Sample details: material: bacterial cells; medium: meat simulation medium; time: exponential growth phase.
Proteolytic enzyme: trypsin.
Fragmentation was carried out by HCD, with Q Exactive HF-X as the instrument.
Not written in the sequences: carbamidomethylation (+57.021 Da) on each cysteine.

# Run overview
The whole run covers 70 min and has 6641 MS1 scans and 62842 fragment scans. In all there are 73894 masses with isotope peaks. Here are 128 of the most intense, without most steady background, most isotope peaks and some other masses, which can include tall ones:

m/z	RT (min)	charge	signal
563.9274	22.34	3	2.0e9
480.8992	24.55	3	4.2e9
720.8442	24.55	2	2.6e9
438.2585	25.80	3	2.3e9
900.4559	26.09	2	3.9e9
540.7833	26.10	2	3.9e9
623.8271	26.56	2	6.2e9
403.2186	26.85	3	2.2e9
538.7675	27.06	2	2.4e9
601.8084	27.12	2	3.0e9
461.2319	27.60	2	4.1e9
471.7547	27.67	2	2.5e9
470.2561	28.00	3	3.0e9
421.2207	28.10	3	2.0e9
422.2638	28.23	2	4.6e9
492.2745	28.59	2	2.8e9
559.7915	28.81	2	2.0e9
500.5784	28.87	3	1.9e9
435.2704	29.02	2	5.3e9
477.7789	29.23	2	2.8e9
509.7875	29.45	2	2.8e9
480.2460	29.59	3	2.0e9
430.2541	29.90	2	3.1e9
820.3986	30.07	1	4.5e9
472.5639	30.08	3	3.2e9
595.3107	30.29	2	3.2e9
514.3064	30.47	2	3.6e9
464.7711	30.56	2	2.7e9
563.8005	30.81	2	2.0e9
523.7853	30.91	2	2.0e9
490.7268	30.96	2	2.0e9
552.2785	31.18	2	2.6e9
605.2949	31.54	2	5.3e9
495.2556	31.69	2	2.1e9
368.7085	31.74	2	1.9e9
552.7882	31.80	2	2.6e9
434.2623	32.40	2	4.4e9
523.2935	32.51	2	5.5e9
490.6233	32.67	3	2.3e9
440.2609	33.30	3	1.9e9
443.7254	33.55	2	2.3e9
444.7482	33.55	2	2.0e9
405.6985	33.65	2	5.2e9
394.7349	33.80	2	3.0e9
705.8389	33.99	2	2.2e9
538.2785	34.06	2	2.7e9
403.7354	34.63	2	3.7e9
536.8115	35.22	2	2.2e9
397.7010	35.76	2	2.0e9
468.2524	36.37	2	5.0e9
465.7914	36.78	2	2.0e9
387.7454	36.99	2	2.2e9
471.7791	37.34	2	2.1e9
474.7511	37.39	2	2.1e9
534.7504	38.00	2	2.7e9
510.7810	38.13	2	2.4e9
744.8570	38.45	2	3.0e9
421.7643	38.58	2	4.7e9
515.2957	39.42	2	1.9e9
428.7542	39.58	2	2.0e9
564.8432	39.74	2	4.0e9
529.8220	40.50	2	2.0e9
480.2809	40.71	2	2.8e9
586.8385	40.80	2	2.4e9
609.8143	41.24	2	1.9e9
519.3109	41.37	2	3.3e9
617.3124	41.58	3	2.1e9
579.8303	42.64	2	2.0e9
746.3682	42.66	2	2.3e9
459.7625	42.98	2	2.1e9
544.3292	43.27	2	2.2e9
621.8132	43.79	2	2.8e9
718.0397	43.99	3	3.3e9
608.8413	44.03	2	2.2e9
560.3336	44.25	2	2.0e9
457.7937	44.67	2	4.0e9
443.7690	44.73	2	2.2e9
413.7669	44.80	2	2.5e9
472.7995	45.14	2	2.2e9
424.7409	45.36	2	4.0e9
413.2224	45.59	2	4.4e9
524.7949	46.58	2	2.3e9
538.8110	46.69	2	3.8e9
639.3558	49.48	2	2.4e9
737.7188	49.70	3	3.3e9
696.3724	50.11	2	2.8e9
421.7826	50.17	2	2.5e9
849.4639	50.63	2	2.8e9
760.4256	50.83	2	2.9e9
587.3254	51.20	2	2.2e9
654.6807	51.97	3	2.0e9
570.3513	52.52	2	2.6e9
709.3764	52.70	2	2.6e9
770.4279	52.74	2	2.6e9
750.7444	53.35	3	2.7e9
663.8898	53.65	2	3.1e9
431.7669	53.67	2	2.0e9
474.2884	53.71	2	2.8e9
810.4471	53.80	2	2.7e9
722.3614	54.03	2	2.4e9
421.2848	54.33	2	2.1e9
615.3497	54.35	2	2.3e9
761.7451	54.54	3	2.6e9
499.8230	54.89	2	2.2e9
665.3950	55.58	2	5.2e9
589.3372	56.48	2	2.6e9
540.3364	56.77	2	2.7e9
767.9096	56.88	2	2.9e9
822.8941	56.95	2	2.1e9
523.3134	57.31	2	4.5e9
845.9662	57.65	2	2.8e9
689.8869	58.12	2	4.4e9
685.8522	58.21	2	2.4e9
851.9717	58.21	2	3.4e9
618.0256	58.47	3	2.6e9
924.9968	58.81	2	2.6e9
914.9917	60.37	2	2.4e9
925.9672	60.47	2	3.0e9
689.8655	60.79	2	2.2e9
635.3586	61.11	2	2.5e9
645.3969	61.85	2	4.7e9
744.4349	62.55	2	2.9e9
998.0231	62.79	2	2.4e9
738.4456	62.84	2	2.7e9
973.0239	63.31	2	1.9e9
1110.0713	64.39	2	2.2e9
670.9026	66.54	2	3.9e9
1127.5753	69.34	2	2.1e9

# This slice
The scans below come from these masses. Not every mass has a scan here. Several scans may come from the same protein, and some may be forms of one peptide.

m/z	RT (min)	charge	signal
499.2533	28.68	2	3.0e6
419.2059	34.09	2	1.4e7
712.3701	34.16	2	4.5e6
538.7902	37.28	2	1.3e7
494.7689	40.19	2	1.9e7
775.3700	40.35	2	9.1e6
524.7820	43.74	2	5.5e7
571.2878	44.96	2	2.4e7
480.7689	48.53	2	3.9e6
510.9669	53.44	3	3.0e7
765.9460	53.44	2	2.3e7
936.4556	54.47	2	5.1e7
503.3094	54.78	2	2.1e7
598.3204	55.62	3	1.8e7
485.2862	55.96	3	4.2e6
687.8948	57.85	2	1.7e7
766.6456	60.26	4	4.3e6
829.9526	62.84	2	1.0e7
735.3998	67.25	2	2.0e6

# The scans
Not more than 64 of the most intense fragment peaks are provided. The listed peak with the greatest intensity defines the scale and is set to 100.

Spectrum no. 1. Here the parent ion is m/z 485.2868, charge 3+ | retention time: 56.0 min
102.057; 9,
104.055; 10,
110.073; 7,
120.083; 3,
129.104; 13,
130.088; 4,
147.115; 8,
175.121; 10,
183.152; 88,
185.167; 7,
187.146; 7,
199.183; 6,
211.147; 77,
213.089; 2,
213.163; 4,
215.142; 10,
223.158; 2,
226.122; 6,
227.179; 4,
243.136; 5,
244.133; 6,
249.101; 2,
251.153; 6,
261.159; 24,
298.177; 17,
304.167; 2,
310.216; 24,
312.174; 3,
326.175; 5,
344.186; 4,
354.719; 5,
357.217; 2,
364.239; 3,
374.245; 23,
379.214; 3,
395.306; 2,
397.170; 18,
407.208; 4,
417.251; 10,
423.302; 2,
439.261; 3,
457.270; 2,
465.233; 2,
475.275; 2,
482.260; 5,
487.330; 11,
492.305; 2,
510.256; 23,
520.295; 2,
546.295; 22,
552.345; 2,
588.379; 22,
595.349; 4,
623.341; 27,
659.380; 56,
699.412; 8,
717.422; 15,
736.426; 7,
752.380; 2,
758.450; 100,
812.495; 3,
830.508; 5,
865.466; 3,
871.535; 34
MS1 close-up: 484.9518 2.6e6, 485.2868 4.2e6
Best hit: MQHLLLETLLNK picked at isotope +1
Confidence in the match: 99%
Peak labels:
| m/z | ion |
|---|---|
| 102.057 | E immonium |
| 104.055 | M immonium |
| 110.073 | H immonium |
| 129.104 | y1-H2O |
| 130.088 | y1-NH3 |
| 147.115 | y1 |
| 244.133 | y2-NH3 |
| 261.159 | y2 |
| 312.174 | b5 2+ |
| 326.175 | internal-LET-H2O |
| 344.186 | internal-LET |
| 357.217 | y3-NH3 |
| 364.239 | internal-HLL |
| 374.245 | y3 |
| 379.214 | internal-QHL |
| 397.170 | b3 |
| 457.270 | internal-LLET |
| 482.260 | a4 |
| 487.330 | y4 |
| 510.256 | b4 |
| 588.379 | y5 |
| 595.349 | a5 |
| 623.341 | b5 |
| 699.412 | y6-H2O |
| 717.422 | y6 |
| 736.426 | b6 |
| 812.495 | y7-H2O |
| 830.508 | y7 |
| 865.466 | b7 |

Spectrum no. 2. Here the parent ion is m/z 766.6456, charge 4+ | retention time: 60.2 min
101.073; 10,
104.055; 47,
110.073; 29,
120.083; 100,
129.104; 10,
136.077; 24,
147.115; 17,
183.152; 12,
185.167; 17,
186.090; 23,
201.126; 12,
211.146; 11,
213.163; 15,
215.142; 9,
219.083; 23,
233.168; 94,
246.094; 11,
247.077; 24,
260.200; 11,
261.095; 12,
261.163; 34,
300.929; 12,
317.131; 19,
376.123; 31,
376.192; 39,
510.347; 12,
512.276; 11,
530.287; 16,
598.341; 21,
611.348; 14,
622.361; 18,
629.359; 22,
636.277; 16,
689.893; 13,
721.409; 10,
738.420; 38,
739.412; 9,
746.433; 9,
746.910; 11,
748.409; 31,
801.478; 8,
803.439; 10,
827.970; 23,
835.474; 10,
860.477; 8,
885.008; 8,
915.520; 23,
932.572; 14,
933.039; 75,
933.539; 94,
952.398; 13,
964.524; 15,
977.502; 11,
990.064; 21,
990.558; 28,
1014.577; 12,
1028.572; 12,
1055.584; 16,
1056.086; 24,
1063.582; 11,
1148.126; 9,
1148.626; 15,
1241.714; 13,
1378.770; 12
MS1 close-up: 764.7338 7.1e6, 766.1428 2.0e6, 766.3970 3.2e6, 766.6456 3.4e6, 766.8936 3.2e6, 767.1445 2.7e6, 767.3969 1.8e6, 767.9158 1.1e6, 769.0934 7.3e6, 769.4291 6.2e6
Best hit: FLDMEMGQMNPIYLHNLVNYQHILK picked at isotope +2
Confidence in the match: 99%
Peak labels:
| m/z | ion |
|---|---|
| 101.073 | Q immonium |
| 104.055 | M immonium |
| 110.073 | H immonium |
| 120.083 | F immonium |
| 129.104 | y1-H2O |
| 136.077 | Y immonium |
| 147.115 | y1 |
| 183.152 | internal-PI-CO |
| 185.167 | internal-LV-CO |
| 186.090 | internal-GQ |
| 211.146 | internal-PI |
| 213.163 | internal-LV |
| 219.083 | internal-DM-CO |
| 233.168 | a2 |
| 246.094 | internal-MN |
| 247.077 | internal-DM |
| 260.200 | y2 |
| 261.095 | internal-ME |
| 261.163 | b2 |
| 317.131 | internal-MGQ |
| 376.123 | internal-DME |
| 376.192 | b3 |
| 510.347 | y4 |
| 622.361 | y15 3+ |
| 636.277 | b5 |
| 689.893 | y11 2+ |
| 746.433 | y12 2+ |
| 801.478 | y6 |
| 827.970 | y13 2+ |
| 915.520 | y7 |
| 933.039 | y15 2+ |
| 933.539 | y15 2+ 13C |
| 952.398 | b8 |
| 990.064 | y16 2+ |
| 990.558 | y16 2+ 13C |
| 1014.577 | y8 |
| 1055.584 | y17 2+ |
| 1056.086 | y17 2+ 13C |
| 1148.126 | y19 2+ |
| 1148.626 | y19 2+ 13C |
| 1241.714 | y10 |
| 1378.770 | y11 |

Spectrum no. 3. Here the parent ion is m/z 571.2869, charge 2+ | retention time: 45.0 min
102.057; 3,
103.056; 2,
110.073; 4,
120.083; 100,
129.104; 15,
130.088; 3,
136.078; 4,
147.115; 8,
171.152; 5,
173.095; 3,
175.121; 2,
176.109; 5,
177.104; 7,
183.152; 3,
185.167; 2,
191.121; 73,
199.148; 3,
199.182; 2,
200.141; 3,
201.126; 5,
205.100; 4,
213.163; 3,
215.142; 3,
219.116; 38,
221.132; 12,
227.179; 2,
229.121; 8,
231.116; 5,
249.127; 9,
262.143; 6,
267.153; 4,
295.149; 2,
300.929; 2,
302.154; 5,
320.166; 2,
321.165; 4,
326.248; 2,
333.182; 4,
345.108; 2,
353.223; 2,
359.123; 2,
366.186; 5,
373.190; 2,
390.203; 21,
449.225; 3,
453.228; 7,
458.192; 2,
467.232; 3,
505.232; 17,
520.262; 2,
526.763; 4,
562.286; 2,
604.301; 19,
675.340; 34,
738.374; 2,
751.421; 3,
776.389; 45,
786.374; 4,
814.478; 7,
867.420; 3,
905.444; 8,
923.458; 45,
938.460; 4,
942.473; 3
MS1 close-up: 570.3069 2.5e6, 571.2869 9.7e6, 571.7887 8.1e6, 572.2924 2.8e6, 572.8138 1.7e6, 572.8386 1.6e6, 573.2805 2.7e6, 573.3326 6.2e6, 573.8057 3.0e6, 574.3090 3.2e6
Best hit: AFFTAVDGADK
Confidence in the match: 99%
Peak labels:
| m/z | ion |
|---|---|
| 120.083 | F immonium |
| 129.104 | y1-H2O |
| 130.088 | y1-NH3 |
| 147.115 | y1 |
| 173.095 | internal-TA |
| 191.121 | a2 |
| 219.116 | b2 |
| 221.132 | internal-FT-CO |
| 231.116 | internal-FT-H2O |
| 249.127 | internal-FT |
| 262.143 | y2 |
| 267.153 | internal-FF-CO |
| 295.149 | internal-FF |
| 302.154 | internal-FTA-H2O |
| 320.166 | internal-FTA |
| 333.182 | y3 |
| 359.123 | internal-DGAD |
| 366.186 | b3 |
| 390.203 | y4 |
| 449.225 | b4-H2O |
| 453.228 | y9-H2O 2+ |
| 467.232 | b4 |
| 505.232 | y5 |
| 520.262 | b5-H2O |
| 526.763 | y10-H2O 2+ |
| 562.286 | precursor-H2O 2+ |
| 604.301 | y6 |
| 675.340 | y7 |
| 776.389 | y8 |
| 905.444 | y9-H2O |
| 923.458 | y9 |

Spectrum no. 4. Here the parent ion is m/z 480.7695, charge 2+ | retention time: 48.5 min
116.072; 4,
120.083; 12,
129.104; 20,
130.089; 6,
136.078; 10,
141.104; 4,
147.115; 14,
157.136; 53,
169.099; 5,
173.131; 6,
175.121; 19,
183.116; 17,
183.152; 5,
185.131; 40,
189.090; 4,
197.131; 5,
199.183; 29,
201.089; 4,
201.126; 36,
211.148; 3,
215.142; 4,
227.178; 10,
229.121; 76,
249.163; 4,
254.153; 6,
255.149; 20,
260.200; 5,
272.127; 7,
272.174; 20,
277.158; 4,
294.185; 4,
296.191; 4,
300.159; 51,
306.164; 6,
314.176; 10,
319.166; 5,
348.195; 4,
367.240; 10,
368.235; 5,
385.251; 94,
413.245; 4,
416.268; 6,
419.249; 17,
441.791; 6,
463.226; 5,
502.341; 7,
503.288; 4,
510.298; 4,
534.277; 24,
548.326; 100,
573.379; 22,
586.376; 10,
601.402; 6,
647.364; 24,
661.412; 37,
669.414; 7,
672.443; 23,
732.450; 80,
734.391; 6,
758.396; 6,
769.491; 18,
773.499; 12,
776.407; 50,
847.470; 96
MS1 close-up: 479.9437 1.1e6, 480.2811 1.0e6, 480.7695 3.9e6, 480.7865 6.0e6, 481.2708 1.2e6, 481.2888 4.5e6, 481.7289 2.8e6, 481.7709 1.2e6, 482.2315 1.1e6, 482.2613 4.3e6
Best hit: LAEIDLMR
Confidence in the match: 99%
Peak labels:
| m/z | ion |
|---|---|
| 157.136 | a2 |
| 175.121 | y1 |
| 185.131 | b2 |
| 306.164 | y2 |
| 314.176 | b3 |
| 419.249 | y3 |
| 534.277 | y4 |
| 647.364 | y5 |
| 758.396 | y6-H2O |
| 776.407 | y6 |

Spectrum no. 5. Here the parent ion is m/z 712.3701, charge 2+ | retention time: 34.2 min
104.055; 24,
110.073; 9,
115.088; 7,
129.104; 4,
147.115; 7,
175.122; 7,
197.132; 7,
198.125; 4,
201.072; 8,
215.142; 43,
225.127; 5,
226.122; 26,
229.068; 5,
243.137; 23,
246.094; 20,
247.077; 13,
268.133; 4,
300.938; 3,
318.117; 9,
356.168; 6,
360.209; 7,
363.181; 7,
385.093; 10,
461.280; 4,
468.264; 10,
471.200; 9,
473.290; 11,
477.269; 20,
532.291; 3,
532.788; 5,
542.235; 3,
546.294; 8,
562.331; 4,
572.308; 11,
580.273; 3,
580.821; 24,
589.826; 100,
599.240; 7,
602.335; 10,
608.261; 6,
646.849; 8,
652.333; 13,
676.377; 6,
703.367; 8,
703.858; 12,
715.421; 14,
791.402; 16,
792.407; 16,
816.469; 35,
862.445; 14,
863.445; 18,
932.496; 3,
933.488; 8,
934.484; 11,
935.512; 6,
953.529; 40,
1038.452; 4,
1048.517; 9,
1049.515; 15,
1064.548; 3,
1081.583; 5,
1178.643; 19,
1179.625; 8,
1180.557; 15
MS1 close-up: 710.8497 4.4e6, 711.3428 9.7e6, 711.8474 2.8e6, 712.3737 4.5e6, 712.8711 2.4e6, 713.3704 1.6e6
Best hit: MNPQHTIEIGQR
Confidence in the match: 99%
Peak labels:
| m/z | ion |
|---|---|
| 104.055 | M immonium |
| 110.073 | H immonium |
| 175.122 | y1 |
| 197.132 | internal-TI-H2O |
| 198.125 | internal-PQ-CO |
| 215.142 | internal-TI |
| 225.127 | internal-IE-H2O |
| 226.122 | internal-PQ |
| 229.068 | b2-NH3 |
| 243.137 | internal-IE |
| 246.094 | b2 |
| 363.181 | internal-PQH |
| 468.264 | y8-H2O 2+ |
| 473.290 | y4 |
| 477.269 | y8 2+ |
| 532.291 | y9-H2O 2+ |
| 532.788 | y9-NH3 2+ |
| 580.821 | y10-H2O 2+ |
| 589.826 | y10 2+ |
| 602.335 | y5 |
| 646.849 | y11 2+ |
| 703.367 | precursor-H2O 2+ |
| 703.858 | precursor-NH3 2+ |
| 715.421 | y6 |
| 816.469 | y7 |
| 935.512 | y8-H2O |
| 953.529 | y8 |
| 1081.583 | y9 |
| 1178.643 | y10 |

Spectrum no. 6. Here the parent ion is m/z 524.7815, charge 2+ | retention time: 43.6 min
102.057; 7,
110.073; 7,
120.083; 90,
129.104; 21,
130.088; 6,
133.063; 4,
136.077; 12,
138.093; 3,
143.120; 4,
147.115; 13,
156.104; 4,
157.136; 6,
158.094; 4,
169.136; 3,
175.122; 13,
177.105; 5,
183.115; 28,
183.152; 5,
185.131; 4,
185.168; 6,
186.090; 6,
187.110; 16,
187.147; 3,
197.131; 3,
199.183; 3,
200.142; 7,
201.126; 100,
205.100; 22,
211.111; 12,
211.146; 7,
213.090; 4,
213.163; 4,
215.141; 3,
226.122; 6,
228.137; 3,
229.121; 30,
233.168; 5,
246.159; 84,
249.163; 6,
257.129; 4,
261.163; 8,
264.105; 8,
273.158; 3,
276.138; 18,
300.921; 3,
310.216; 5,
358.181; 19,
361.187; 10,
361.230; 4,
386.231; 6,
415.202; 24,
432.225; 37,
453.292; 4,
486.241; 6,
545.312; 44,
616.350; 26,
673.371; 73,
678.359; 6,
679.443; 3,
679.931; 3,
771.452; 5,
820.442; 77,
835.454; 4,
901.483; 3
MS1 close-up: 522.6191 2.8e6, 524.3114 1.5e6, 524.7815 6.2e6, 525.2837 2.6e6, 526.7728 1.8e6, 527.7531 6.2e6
Best hit: EVFGAIADAR
Confidence in the match: 99%
Peak labels:
| m/z | ion |
|---|---|
| 102.057 | a1 |
| 120.083 | F immonium |
| 157.136 | internal-AI-CO |
| 158.094 | y1-NH3 |
| 175.122 | y1 |
| 177.105 | internal-FG-CO |
| 185.131 | internal-AI |
| 201.126 | a2 |
| 205.100 | internal-FG |
| 211.111 | b2-H2O |
| 229.121 | b2 |
| 246.159 | y2 |
| 273.158 | y5 2+ |
| 276.138 | internal-FGA |
| 358.181 | b3-H2O |
| 361.187 | y3 |
| 415.202 | b4-H2O |
| 432.225 | y4 |
| 486.241 | b5-H2O |
| 545.312 | y5 |
| 616.350 | y6 |
| 673.371 | y7 |
| 820.442 | y8 |

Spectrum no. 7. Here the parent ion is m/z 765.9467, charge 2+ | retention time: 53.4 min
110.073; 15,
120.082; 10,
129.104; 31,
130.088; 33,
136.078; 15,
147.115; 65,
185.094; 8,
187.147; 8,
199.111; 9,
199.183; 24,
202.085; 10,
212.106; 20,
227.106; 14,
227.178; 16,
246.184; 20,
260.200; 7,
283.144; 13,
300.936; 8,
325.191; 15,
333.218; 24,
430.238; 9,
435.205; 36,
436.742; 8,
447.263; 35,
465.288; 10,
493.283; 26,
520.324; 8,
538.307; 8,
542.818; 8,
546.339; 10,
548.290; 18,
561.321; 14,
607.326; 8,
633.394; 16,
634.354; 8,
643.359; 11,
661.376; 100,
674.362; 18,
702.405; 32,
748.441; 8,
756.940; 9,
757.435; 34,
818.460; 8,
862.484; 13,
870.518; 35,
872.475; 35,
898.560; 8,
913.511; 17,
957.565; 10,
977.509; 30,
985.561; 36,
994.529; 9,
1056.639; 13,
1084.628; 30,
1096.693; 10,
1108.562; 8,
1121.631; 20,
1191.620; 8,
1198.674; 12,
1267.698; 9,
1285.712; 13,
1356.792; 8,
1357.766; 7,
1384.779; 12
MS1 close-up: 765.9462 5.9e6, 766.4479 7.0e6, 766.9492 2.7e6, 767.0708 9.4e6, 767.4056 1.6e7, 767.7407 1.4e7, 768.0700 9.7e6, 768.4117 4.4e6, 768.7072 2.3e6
Best hit: RYDLIPNLVNSVK
Confidence in the match: 99%
Peak labels:
| m/z | ion |
|---|---|
| 129.104 | y1-H2O |
| 130.088 | y1-NH3 |
| 136.078 | Y immonium |
| 147.115 | y1 |
| 199.183 | internal-LI-CO |
| 202.085 | internal-NS |
| 212.106 | internal-PN |
| 227.178 | internal-LI |
| 246.184 | y2 |
| 325.191 | internal-IPN |
| 333.218 | y3 |
| 430.238 | y4-NH3 |
| 435.205 | b3 |
| 436.742 | b7 2+ |
| 447.263 | y4 |
| 493.283 | b8 2+ |
| 538.307 | internal-PNLVN |
| 542.818 | b9 2+ |
| 548.290 | b4 |
| 634.354 | b11-H2O 2+ |
| 643.359 | b11 2+ |
| 661.376 | b5 |
| 756.940 | precursor-H2O 2+ |
| 757.435 | precursor-NH3 2+ |
| 870.518 | y8 |
| 872.475 | b7 |
| 957.565 | a8 |
| 985.561 | b8 |
| 1056.639 | a9 |
| 1084.628 | b9 |
| 1096.693 | y10 |
| 1198.674 | b10 |
| 1267.698 | b11-H2O |
| 1285.712 | b11 |
| 1357.766 | y12-NH3 |
| 1384.779 | b12 |

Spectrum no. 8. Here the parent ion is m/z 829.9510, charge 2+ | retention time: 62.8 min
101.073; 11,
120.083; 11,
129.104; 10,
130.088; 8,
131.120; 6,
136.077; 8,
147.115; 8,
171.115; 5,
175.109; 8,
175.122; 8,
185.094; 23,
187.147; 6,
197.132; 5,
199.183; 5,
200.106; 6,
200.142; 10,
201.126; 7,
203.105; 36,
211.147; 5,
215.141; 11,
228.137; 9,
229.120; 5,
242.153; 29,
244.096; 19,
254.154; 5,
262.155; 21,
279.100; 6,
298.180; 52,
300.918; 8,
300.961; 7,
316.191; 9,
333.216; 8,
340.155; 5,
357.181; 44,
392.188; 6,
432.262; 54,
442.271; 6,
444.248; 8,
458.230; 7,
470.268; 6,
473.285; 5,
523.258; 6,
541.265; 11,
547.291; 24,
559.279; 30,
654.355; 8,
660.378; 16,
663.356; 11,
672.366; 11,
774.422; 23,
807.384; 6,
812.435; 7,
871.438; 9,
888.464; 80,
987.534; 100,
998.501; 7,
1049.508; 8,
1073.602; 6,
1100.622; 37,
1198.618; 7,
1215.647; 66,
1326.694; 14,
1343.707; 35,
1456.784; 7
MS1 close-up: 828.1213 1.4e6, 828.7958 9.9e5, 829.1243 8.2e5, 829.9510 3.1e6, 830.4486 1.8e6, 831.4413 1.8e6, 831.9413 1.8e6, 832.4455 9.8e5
Best hit: TTIQDIVNNLDGLSR
Confidence in the match: 99%
Peak labels:
| m/z | ion |
|---|---|
| 101.073 | Q immonium |
| 171.115 | internal-GL |
| 175.109 | a2 |
| 175.122 | y1 |
| 185.094 | b2-H2O |
| 187.147 | internal-TI-CO |
| 197.132 | internal-TI-H2O |
| 200.142 | internal-NL-CO |
| 201.126 | internal-LS |
| 203.105 | b2 |
| 215.141 | internal-TI |
| 228.137 | internal-NL |
| 229.120 | internal-DI |
| 242.153 | internal-IQ |
| 244.096 | internal-QD |
| 262.155 | y2 |
| 298.180 | b3-H2O |
| 316.191 | b3 |
| 357.181 | internal-IQD |
| 432.262 | y4 |
| 444.248 | b4 |
| 458.230 | internal-TIQD |
| 470.268 | internal-IQDI |
| 541.265 | b5-H2O |
| 547.291 | y5 |
| 559.279 | b5 |
| 654.355 | b6-H2O |
| 660.378 | y6 |
| 663.356 | y12-H2O 2+ |
| 672.366 | b6 |
| 774.422 | y7 |
| 871.438 | y8-NH3 |
| 888.464 | y8 |
| 987.534 | y9 |
| 1100.622 | y10 |
| 1198.618 | y11-NH3 |
| 1215.647 | y11 |
| 1326.694 | y12-NH3 |
| 1343.707 | y12 |
| 1456.784 | y13 |

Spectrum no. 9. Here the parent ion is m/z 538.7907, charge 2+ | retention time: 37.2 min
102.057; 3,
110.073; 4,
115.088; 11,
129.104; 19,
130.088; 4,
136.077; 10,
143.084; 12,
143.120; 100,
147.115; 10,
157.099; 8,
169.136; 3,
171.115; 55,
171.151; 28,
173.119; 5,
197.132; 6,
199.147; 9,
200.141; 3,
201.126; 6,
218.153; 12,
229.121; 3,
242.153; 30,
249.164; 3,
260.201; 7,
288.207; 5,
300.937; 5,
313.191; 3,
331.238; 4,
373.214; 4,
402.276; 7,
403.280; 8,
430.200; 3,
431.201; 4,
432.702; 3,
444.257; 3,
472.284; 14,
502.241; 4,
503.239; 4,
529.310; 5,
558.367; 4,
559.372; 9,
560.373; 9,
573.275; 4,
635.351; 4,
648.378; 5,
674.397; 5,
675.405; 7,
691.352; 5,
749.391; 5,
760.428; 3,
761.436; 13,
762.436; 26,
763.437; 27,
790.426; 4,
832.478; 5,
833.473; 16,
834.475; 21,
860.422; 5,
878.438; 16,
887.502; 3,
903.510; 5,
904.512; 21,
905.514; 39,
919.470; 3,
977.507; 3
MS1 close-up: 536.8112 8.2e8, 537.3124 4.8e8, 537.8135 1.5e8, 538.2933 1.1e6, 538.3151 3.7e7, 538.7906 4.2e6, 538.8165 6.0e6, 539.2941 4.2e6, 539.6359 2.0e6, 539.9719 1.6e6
Best hit: VVENYPDLK
Confidence in the match: 98%
Peak labels:
| m/z | ion |
|---|---|
| 102.057 | E immonium |
| 129.104 | y1-H2O |
| 130.088 | y1-NH3 |
| 136.077 | Y immonium |
| 147.115 | y1 |
| 171.151 | a2 |
| 199.147 | b2 |
| 260.201 | y2 |
| 472.284 | y4 |
| 635.351 | y5 |
| 749.391 | y6 |
| 860.422 | y7-H2O |
| 878.438 | y7 |
| 977.507 | y8 |

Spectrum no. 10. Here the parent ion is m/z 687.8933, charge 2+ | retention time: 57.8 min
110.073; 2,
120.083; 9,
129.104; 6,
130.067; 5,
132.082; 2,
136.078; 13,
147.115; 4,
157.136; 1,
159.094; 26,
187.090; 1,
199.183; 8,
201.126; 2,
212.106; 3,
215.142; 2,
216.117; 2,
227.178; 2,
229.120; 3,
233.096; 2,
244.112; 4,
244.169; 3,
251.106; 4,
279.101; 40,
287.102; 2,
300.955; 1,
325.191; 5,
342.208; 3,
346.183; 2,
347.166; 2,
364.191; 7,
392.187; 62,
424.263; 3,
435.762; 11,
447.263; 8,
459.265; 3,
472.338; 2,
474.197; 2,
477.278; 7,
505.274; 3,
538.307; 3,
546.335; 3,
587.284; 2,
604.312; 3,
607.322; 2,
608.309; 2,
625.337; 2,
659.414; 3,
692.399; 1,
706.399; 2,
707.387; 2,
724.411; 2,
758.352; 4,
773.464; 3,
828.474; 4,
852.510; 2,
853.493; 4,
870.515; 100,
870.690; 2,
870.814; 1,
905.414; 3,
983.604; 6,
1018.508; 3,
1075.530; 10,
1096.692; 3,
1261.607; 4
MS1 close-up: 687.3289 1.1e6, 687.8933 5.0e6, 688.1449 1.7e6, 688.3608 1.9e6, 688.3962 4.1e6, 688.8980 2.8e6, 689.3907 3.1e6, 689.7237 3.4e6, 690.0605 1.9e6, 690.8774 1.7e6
Against scan 7, the neutral mass is about 156.11 Da lighter. Shared peaks include scan 7's y1, y4, y8 and y10. Moved by the same mass: that scan's b3 to 279.101 (b2 here), b4 to 392.187 (b3 here), b5 to 505.274 (b4 here).
Best hit: YDLIPNLVNSVK
Confidence in the match: 99%
Peak labels:
| m/z | ion |
|---|---|
| 129.104 | y1-H2O |
| 136.078 | Y immonium |
| 147.115 | y1 |
| 199.183 | internal-LI-CO |
| 201.126 | internal-DL-CO |
| 212.106 | internal-PN |
| 227.178 | internal-LI |
| 229.120 | internal-DL |
| 251.106 | a2 |
| 279.101 | b2 |
| 325.191 | internal-IPN |
| 342.208 | internal-DLI |
| 364.191 | a3 |
| 392.187 | b3 |
| 424.263 | internal-PNLV |
| 435.762 | y8 2+ |
| 447.263 | y4 |
| 477.278 | a4 |
| 505.274 | b4 |
| 538.307 | internal-PNLVN |
| 546.335 | y5 |
| 625.337 | internal-PNLVNS |
| 659.414 | y6 |
| 773.464 | y7 |
| 852.510 | y8-H2O |
| 853.493 | y8-NH3 |
| 870.515 | y8 |
| 983.604 | y9 |
| 1096.692 | y10 |

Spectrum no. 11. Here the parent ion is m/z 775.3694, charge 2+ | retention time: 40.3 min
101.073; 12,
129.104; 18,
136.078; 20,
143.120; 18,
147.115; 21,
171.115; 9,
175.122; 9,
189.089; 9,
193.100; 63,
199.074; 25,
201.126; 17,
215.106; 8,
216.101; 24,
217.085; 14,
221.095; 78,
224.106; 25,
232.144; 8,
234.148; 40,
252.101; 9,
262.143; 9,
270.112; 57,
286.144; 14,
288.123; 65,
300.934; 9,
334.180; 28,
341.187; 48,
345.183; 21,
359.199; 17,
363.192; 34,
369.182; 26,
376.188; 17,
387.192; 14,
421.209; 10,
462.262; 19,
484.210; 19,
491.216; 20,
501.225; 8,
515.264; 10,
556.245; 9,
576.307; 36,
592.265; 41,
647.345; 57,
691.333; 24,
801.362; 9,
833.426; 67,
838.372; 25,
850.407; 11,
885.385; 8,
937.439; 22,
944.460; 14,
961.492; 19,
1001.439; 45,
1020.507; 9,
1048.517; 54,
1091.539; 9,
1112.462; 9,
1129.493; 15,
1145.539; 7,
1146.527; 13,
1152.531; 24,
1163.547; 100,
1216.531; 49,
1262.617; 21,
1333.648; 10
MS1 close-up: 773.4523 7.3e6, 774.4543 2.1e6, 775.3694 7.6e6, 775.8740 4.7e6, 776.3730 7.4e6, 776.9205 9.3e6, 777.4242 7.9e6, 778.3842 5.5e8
Best hit: ESAVDSQWANVESK
Confidence in the match: 99%
Peak labels:
| m/z | ion |
|---|---|
| 101.073 | Q immonium |
| 129.104 | y1-H2O |
| 143.120 | internal-AV-CO |
| 147.115 | y1 |
| 171.115 | internal-AV |
| 189.089 | a2 |
| 199.074 | b2-H2O |
| 215.106 | internal-VD |
| 216.101 | internal-SQ |
| 217.085 | b2 |
| 234.148 | y2 |
| 270.112 | b3-H2O |
| 286.144 | internal-AVD |
| 288.123 | b3 |
| 345.183 | y3-H2O |
| 359.199 | a4 |
| 363.192 | y3 |
| 369.182 | b4-H2O |
| 387.192 | b4 |
| 462.262 | y4 |
| 484.210 | b5-H2O |
| 576.307 | y5 |
| 647.345 | y6 |
| 833.426 | y7 |
| 885.385 | b8-H2O |
| 944.460 | y8-NH3 |
| 961.492 | y8 |
| 1048.517 | y9 |
| 1145.539 | y10-H2O |
| 1146.527 | y10-NH3 |
| 1163.547 | y10 |
| 1262.617 | y11 |
| 1333.648 | y12 |

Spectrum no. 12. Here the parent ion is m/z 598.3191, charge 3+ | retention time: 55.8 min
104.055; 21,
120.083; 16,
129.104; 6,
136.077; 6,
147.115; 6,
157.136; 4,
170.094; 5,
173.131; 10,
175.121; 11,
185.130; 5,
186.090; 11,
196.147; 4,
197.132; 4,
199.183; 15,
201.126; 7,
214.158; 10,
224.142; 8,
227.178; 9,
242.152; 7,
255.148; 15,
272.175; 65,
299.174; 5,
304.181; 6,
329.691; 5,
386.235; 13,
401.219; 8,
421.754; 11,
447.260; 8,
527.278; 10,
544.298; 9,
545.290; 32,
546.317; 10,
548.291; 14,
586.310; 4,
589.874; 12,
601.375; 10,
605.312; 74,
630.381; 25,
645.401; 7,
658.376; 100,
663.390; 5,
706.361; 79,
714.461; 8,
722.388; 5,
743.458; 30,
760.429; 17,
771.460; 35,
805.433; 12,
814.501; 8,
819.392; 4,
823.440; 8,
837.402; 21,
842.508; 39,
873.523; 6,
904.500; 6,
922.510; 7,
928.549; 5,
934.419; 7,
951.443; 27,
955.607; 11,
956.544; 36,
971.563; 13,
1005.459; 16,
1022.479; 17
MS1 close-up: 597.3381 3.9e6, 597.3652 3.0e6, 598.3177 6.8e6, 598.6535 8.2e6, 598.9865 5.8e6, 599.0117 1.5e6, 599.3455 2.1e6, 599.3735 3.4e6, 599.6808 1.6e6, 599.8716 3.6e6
Best hit: RFPGSIIANMTGFEPR
Confidence in the match: 99%
Peak labels:
| m/z | ion |
|---|---|
| 104.055 | M immonium |
| 120.083 | F immonium |
| 157.136 | internal-IA-CO |
| 173.131 | internal-SI-CO |
| 175.121 | y1 |
| 185.130 | internal-IA |
| 186.090 | internal-AN |
| 199.183 | internal-II-CO |
| 201.126 | internal-SI |
| 227.178 | internal-II |
| 255.148 | y2-NH3 |
| 272.175 | y2 |
| 299.174 | internal-IAN |
| 304.181 | b2 |
| 329.691 | b6 2+ |
| 386.235 | b7 2+ |
| 401.219 | y3 |
| 421.754 | b8 2+ |
| 527.278 | b5-H2O |
| 544.298 | b10 2+ |
| 545.290 | b5 |
| 548.291 | y4 |
| 586.310 | b11-NH3 2+ |
| 605.312 | y5 |
| 630.381 | a6 |
| 658.376 | b6 |
| 706.361 | y6 |
| 771.460 | b7 |
| 819.392 | y7-H2O |
| 837.402 | y7 |
| 928.549 | a9 |
| 934.419 | y8-NH3 |
| 951.443 | y8 |
| 956.544 | b9 |
| 1005.459 | y9-NH3 |
| 1022.479 | y9 |
Further peaks fit a co-eluting peptide: VVTHDGITVLDVVSNVK (3+, m/z 599.01): y1 147.115, y4 447.260, y6 645.401, b7 722.388, y7 760.429, b8 823.440, b9 922.510

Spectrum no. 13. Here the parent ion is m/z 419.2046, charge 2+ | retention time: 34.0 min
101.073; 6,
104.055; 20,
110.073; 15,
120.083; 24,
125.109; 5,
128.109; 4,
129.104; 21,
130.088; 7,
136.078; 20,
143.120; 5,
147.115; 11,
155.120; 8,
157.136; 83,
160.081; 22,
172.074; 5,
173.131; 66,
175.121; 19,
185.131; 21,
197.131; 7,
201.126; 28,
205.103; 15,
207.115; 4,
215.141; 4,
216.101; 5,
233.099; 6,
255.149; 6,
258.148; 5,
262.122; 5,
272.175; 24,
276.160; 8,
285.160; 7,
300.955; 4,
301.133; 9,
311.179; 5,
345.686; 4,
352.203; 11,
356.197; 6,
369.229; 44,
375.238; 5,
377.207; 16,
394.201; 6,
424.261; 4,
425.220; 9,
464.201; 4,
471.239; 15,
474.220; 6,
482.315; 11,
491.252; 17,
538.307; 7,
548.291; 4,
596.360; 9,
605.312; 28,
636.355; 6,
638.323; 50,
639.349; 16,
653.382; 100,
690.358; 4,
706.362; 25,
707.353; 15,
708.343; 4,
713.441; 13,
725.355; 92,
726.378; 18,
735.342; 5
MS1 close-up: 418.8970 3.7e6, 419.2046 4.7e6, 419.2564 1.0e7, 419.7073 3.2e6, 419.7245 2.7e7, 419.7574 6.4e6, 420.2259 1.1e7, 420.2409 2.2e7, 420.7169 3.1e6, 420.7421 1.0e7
Against scan 12, this peptide measures about 955.54 Da lighter. Recurring here: that scan's y1, y2, y4, y5 and y6.
Best hit: MTGFEPR
Confidence in the match: 85%
Peak labels:
| m/z | ion |
|---|---|
| 104.055 | M immonium |
| 120.083 | F immonium |
| 175.121 | y1 |
| 205.103 | a2 |
| 233.099 | b2 |
| 255.149 | y2-NH3 |
| 262.122 | a3 |
| 272.175 | y2 |
| 548.291 | y4 |
| 605.312 | y5 |
| 706.362 | y6 |

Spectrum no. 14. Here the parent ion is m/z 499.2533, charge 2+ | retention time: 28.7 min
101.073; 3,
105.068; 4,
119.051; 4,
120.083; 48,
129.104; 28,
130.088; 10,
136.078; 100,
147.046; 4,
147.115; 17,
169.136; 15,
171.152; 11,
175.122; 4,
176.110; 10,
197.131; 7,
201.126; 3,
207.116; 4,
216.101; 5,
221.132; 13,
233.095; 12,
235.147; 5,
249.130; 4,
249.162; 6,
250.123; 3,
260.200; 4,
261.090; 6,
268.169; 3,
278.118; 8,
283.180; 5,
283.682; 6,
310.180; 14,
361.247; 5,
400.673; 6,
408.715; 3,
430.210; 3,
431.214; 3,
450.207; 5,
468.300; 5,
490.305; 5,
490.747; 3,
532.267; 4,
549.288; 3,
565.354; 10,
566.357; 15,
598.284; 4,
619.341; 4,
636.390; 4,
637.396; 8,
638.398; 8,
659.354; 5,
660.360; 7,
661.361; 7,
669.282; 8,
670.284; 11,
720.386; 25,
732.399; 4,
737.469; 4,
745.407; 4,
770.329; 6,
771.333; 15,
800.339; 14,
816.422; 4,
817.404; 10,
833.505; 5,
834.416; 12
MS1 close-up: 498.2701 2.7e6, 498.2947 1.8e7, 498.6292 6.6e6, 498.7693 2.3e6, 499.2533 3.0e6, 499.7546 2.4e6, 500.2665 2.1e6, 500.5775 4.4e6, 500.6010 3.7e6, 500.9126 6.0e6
Best hit: YNTEETIK
Confidence in the match: 99%
Peak labels:
| m/z | ion |
|---|---|
| 129.104 | y1-H2O |
| 130.088 | y1-NH3 |
| 136.078 | Y immonium |
| 147.115 | y1 |
| 250.123 | a2 |
| 260.200 | y2 |
| 261.090 | b2-NH3 |
| 278.118 | b2 |
| 361.247 | y3 |
| 408.715 | y7-H2O 2+ |
| 619.341 | y5 |
| 720.386 | y6 |
| 816.422 | y7-H2O |
| 817.404 | y7-NH3 |

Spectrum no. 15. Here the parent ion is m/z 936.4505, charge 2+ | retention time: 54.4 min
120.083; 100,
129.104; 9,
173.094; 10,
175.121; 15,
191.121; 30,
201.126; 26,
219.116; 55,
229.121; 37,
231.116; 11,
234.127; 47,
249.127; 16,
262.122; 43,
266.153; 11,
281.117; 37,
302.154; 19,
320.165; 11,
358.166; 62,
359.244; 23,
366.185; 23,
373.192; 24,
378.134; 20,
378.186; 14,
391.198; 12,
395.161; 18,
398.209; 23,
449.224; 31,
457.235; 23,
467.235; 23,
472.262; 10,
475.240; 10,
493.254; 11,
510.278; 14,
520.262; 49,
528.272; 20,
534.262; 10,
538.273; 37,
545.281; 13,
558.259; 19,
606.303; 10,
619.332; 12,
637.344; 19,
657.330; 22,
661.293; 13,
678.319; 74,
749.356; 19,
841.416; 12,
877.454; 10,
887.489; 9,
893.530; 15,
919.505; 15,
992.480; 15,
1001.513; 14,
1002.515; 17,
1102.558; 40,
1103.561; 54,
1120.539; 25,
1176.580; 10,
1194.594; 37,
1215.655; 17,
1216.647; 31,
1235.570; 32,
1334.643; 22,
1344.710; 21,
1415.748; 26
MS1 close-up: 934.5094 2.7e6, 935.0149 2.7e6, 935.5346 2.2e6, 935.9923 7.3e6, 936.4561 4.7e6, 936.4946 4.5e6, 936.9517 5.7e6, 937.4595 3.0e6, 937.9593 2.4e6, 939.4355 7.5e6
Against scan 3, the neutral mass is about 730.33 Da heavier. The peaks in common include that scan's b2, b3 and b4. Moved by the same mass: that scan's y1 to 877.454 (y8 here), y2 to 992.480 (y9 here), y4 to 1120.539 (y11 here), y5 to 1235.570 (y12 here), y6 to 1334.643 (y13 here).
Best hit: AFFTAVDGADKAPSVNFD
Confidence in the match: 90%
Peak labels:
| m/z | ion |
|---|---|
| 120.083 | F immonium |
| 173.094 | internal-TA |
| 191.121 | a2 |
| 219.116 | b2 |
| 231.116 | internal-FT-H2O |
| 234.127 | internal-NF-CO |
| 249.127 | internal-FT |
| 262.122 | internal-NF |
| 281.117 | y2 |
| 302.154 | internal-FTA-H2O |
| 320.165 | internal-FTA |
| 366.185 | b3 |
| 378.134 | y3-NH3 |
| 395.161 | y3 |
| 398.209 | internal-PSVN |
| 449.224 | b4-H2O |
| 467.235 | b4 |
| 510.278 | a5 |
| 520.262 | b5-H2O |
| 538.273 | b5 |
| 545.281 | internal-PSVNF |
| 619.332 | b6-H2O |
| 637.344 | b6 |
| 661.293 | y6-NH3 |
| 678.319 | y6 |
| 749.356 | y7 |
| 877.454 | y8 |
| 992.480 | y9 |
| 1120.539 | y11 |
| 1176.580 | b12-H2O |
| 1194.594 | b12 |
| 1235.570 | y12 |
| 1334.643 | y13 |
Further peaks fit a co-eluting peptide: DLEVAQLTDENANVALR (2+, m/z 935.99): y1 175.121, b2 229.121, b3 358.166, y3 359.244, b4 457.235, b5 528.272, y9 1001.513, y10 1102.558, y11 1215.655

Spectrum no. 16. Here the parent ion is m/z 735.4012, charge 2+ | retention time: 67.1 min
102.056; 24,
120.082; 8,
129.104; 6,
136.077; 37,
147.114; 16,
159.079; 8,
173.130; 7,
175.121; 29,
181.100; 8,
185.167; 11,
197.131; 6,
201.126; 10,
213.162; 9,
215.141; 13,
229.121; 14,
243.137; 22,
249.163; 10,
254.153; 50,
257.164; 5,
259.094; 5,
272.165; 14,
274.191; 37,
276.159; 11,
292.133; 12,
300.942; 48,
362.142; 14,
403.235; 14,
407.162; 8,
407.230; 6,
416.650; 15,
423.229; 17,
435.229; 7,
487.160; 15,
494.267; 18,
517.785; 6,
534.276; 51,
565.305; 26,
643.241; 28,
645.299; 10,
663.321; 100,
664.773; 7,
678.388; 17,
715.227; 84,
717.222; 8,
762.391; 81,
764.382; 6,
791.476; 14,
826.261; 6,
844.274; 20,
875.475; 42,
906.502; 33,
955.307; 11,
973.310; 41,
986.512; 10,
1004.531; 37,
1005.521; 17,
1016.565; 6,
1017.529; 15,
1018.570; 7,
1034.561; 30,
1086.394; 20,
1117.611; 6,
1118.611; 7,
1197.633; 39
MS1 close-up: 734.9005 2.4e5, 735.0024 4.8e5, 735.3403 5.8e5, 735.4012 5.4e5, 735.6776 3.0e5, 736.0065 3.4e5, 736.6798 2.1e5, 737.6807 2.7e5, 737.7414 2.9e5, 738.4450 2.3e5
Best hit: ASIYQDLLAAFEK picked at isotope +1
Confidence in the match: 99%
Peak labels:
| m/z | ion |
|---|---|
| 102.056 | E immonium |
| 120.082 | F immonium |
| 129.104 | y1-H2O |
| 136.077 | Y immonium |
| 147.114 | y1 |
| 159.079 | b2 |
| 254.153 | b3-H2O |
| 272.165 | b3 |
| 276.159 | y2 |
| 407.162 | internal-YQD |
| 423.229 | y3 |
| 435.229 | b4 |
| 494.267 | y4 |
| 517.785 | y9 2+ |
| 565.305 | y5 |
| 678.388 | y6 |
| 791.476 | y7 |
| 906.502 | y8 |
| 1016.565 | y9-H2O |
| 1017.529 | y9-NH3 |
| 1034.561 | y9 |
| 1197.633 | y10 |

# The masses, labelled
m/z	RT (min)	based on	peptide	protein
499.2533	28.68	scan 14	YNTEETIK	TetR/AcrR family transcriptional regulator (A0AAW9JUA2)
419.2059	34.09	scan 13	MTGFEPR	LemA family protein (A0AAW9JR53)
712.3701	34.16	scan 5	MNPQHTIEIGQR	rlmD
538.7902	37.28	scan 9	VVENYPDLK	LemA family protein (A0AAW9JR53)
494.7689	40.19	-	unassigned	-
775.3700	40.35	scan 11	ESAVDSQWANVESK	LemA family protein (A0AAW9JR53)
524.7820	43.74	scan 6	EVFGAIADAR	LemA family protein (A0AAW9JR53)
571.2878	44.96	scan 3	AFFTAVDGADK	LemA family protein (A0AAW9JR53)
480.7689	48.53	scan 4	LAEIDLMR	recF
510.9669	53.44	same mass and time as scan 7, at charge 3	RYDLIPNLVNSVK	LemA family protein (A0AAW9JR53)
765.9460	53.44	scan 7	RYDLIPNLVNSVK	LemA family protein (A0AAW9JR53)
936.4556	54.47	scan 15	AFFTAVDGADKAPSVNFD	LemA family protein (A0AAW9JR53)
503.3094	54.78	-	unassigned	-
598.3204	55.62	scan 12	RFPGSIIANMTGFEPR	LemA family protein (A0AAW9JR53)
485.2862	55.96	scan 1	MQHLLLETLLNK picked at isotope +1	TetR/AcrR family transcriptional regulator (A0AAW9JUA2)
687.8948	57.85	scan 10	YDLIPNLVNSVK	LemA family protein (A0AAW9JR53)
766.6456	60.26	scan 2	FLDMEMGQMNPIYLHNLVNYQHILK picked at isotope +2	recF
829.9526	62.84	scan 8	TTIQDIVNNLDGLSR	TetR/AcrR family transcriptional regulator (A0AAW9JUA2)
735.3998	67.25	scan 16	ASIYQDLLAAFEK picked at isotope +1	recF

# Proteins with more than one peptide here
- Scans 1, 8 and 14: 3 peptides of TetR/AcrR family transcriptional regulator (RAK27_00130, A0AAW9JUA2). These scans cover residues 5-12, 30-44 and 87-98 of its 216 residues.
- Scans 2, 4 and 16: 3 peptides of DNA replication and repair protein RecF (recF, A0AAW9JWR9). These scans cover residues 134-158, 238-250 and 297-304 of its 373 residues.
- Scans 3, 6, 7, 9, 10, 11, 12, 13 and 15: 9 peptides of LemA family protein (RAK27_04945, A0AAW9JR53). These scans cover residues 33-46, 50-62, 70-79, 108-116 and 155-188 of its 188 residues.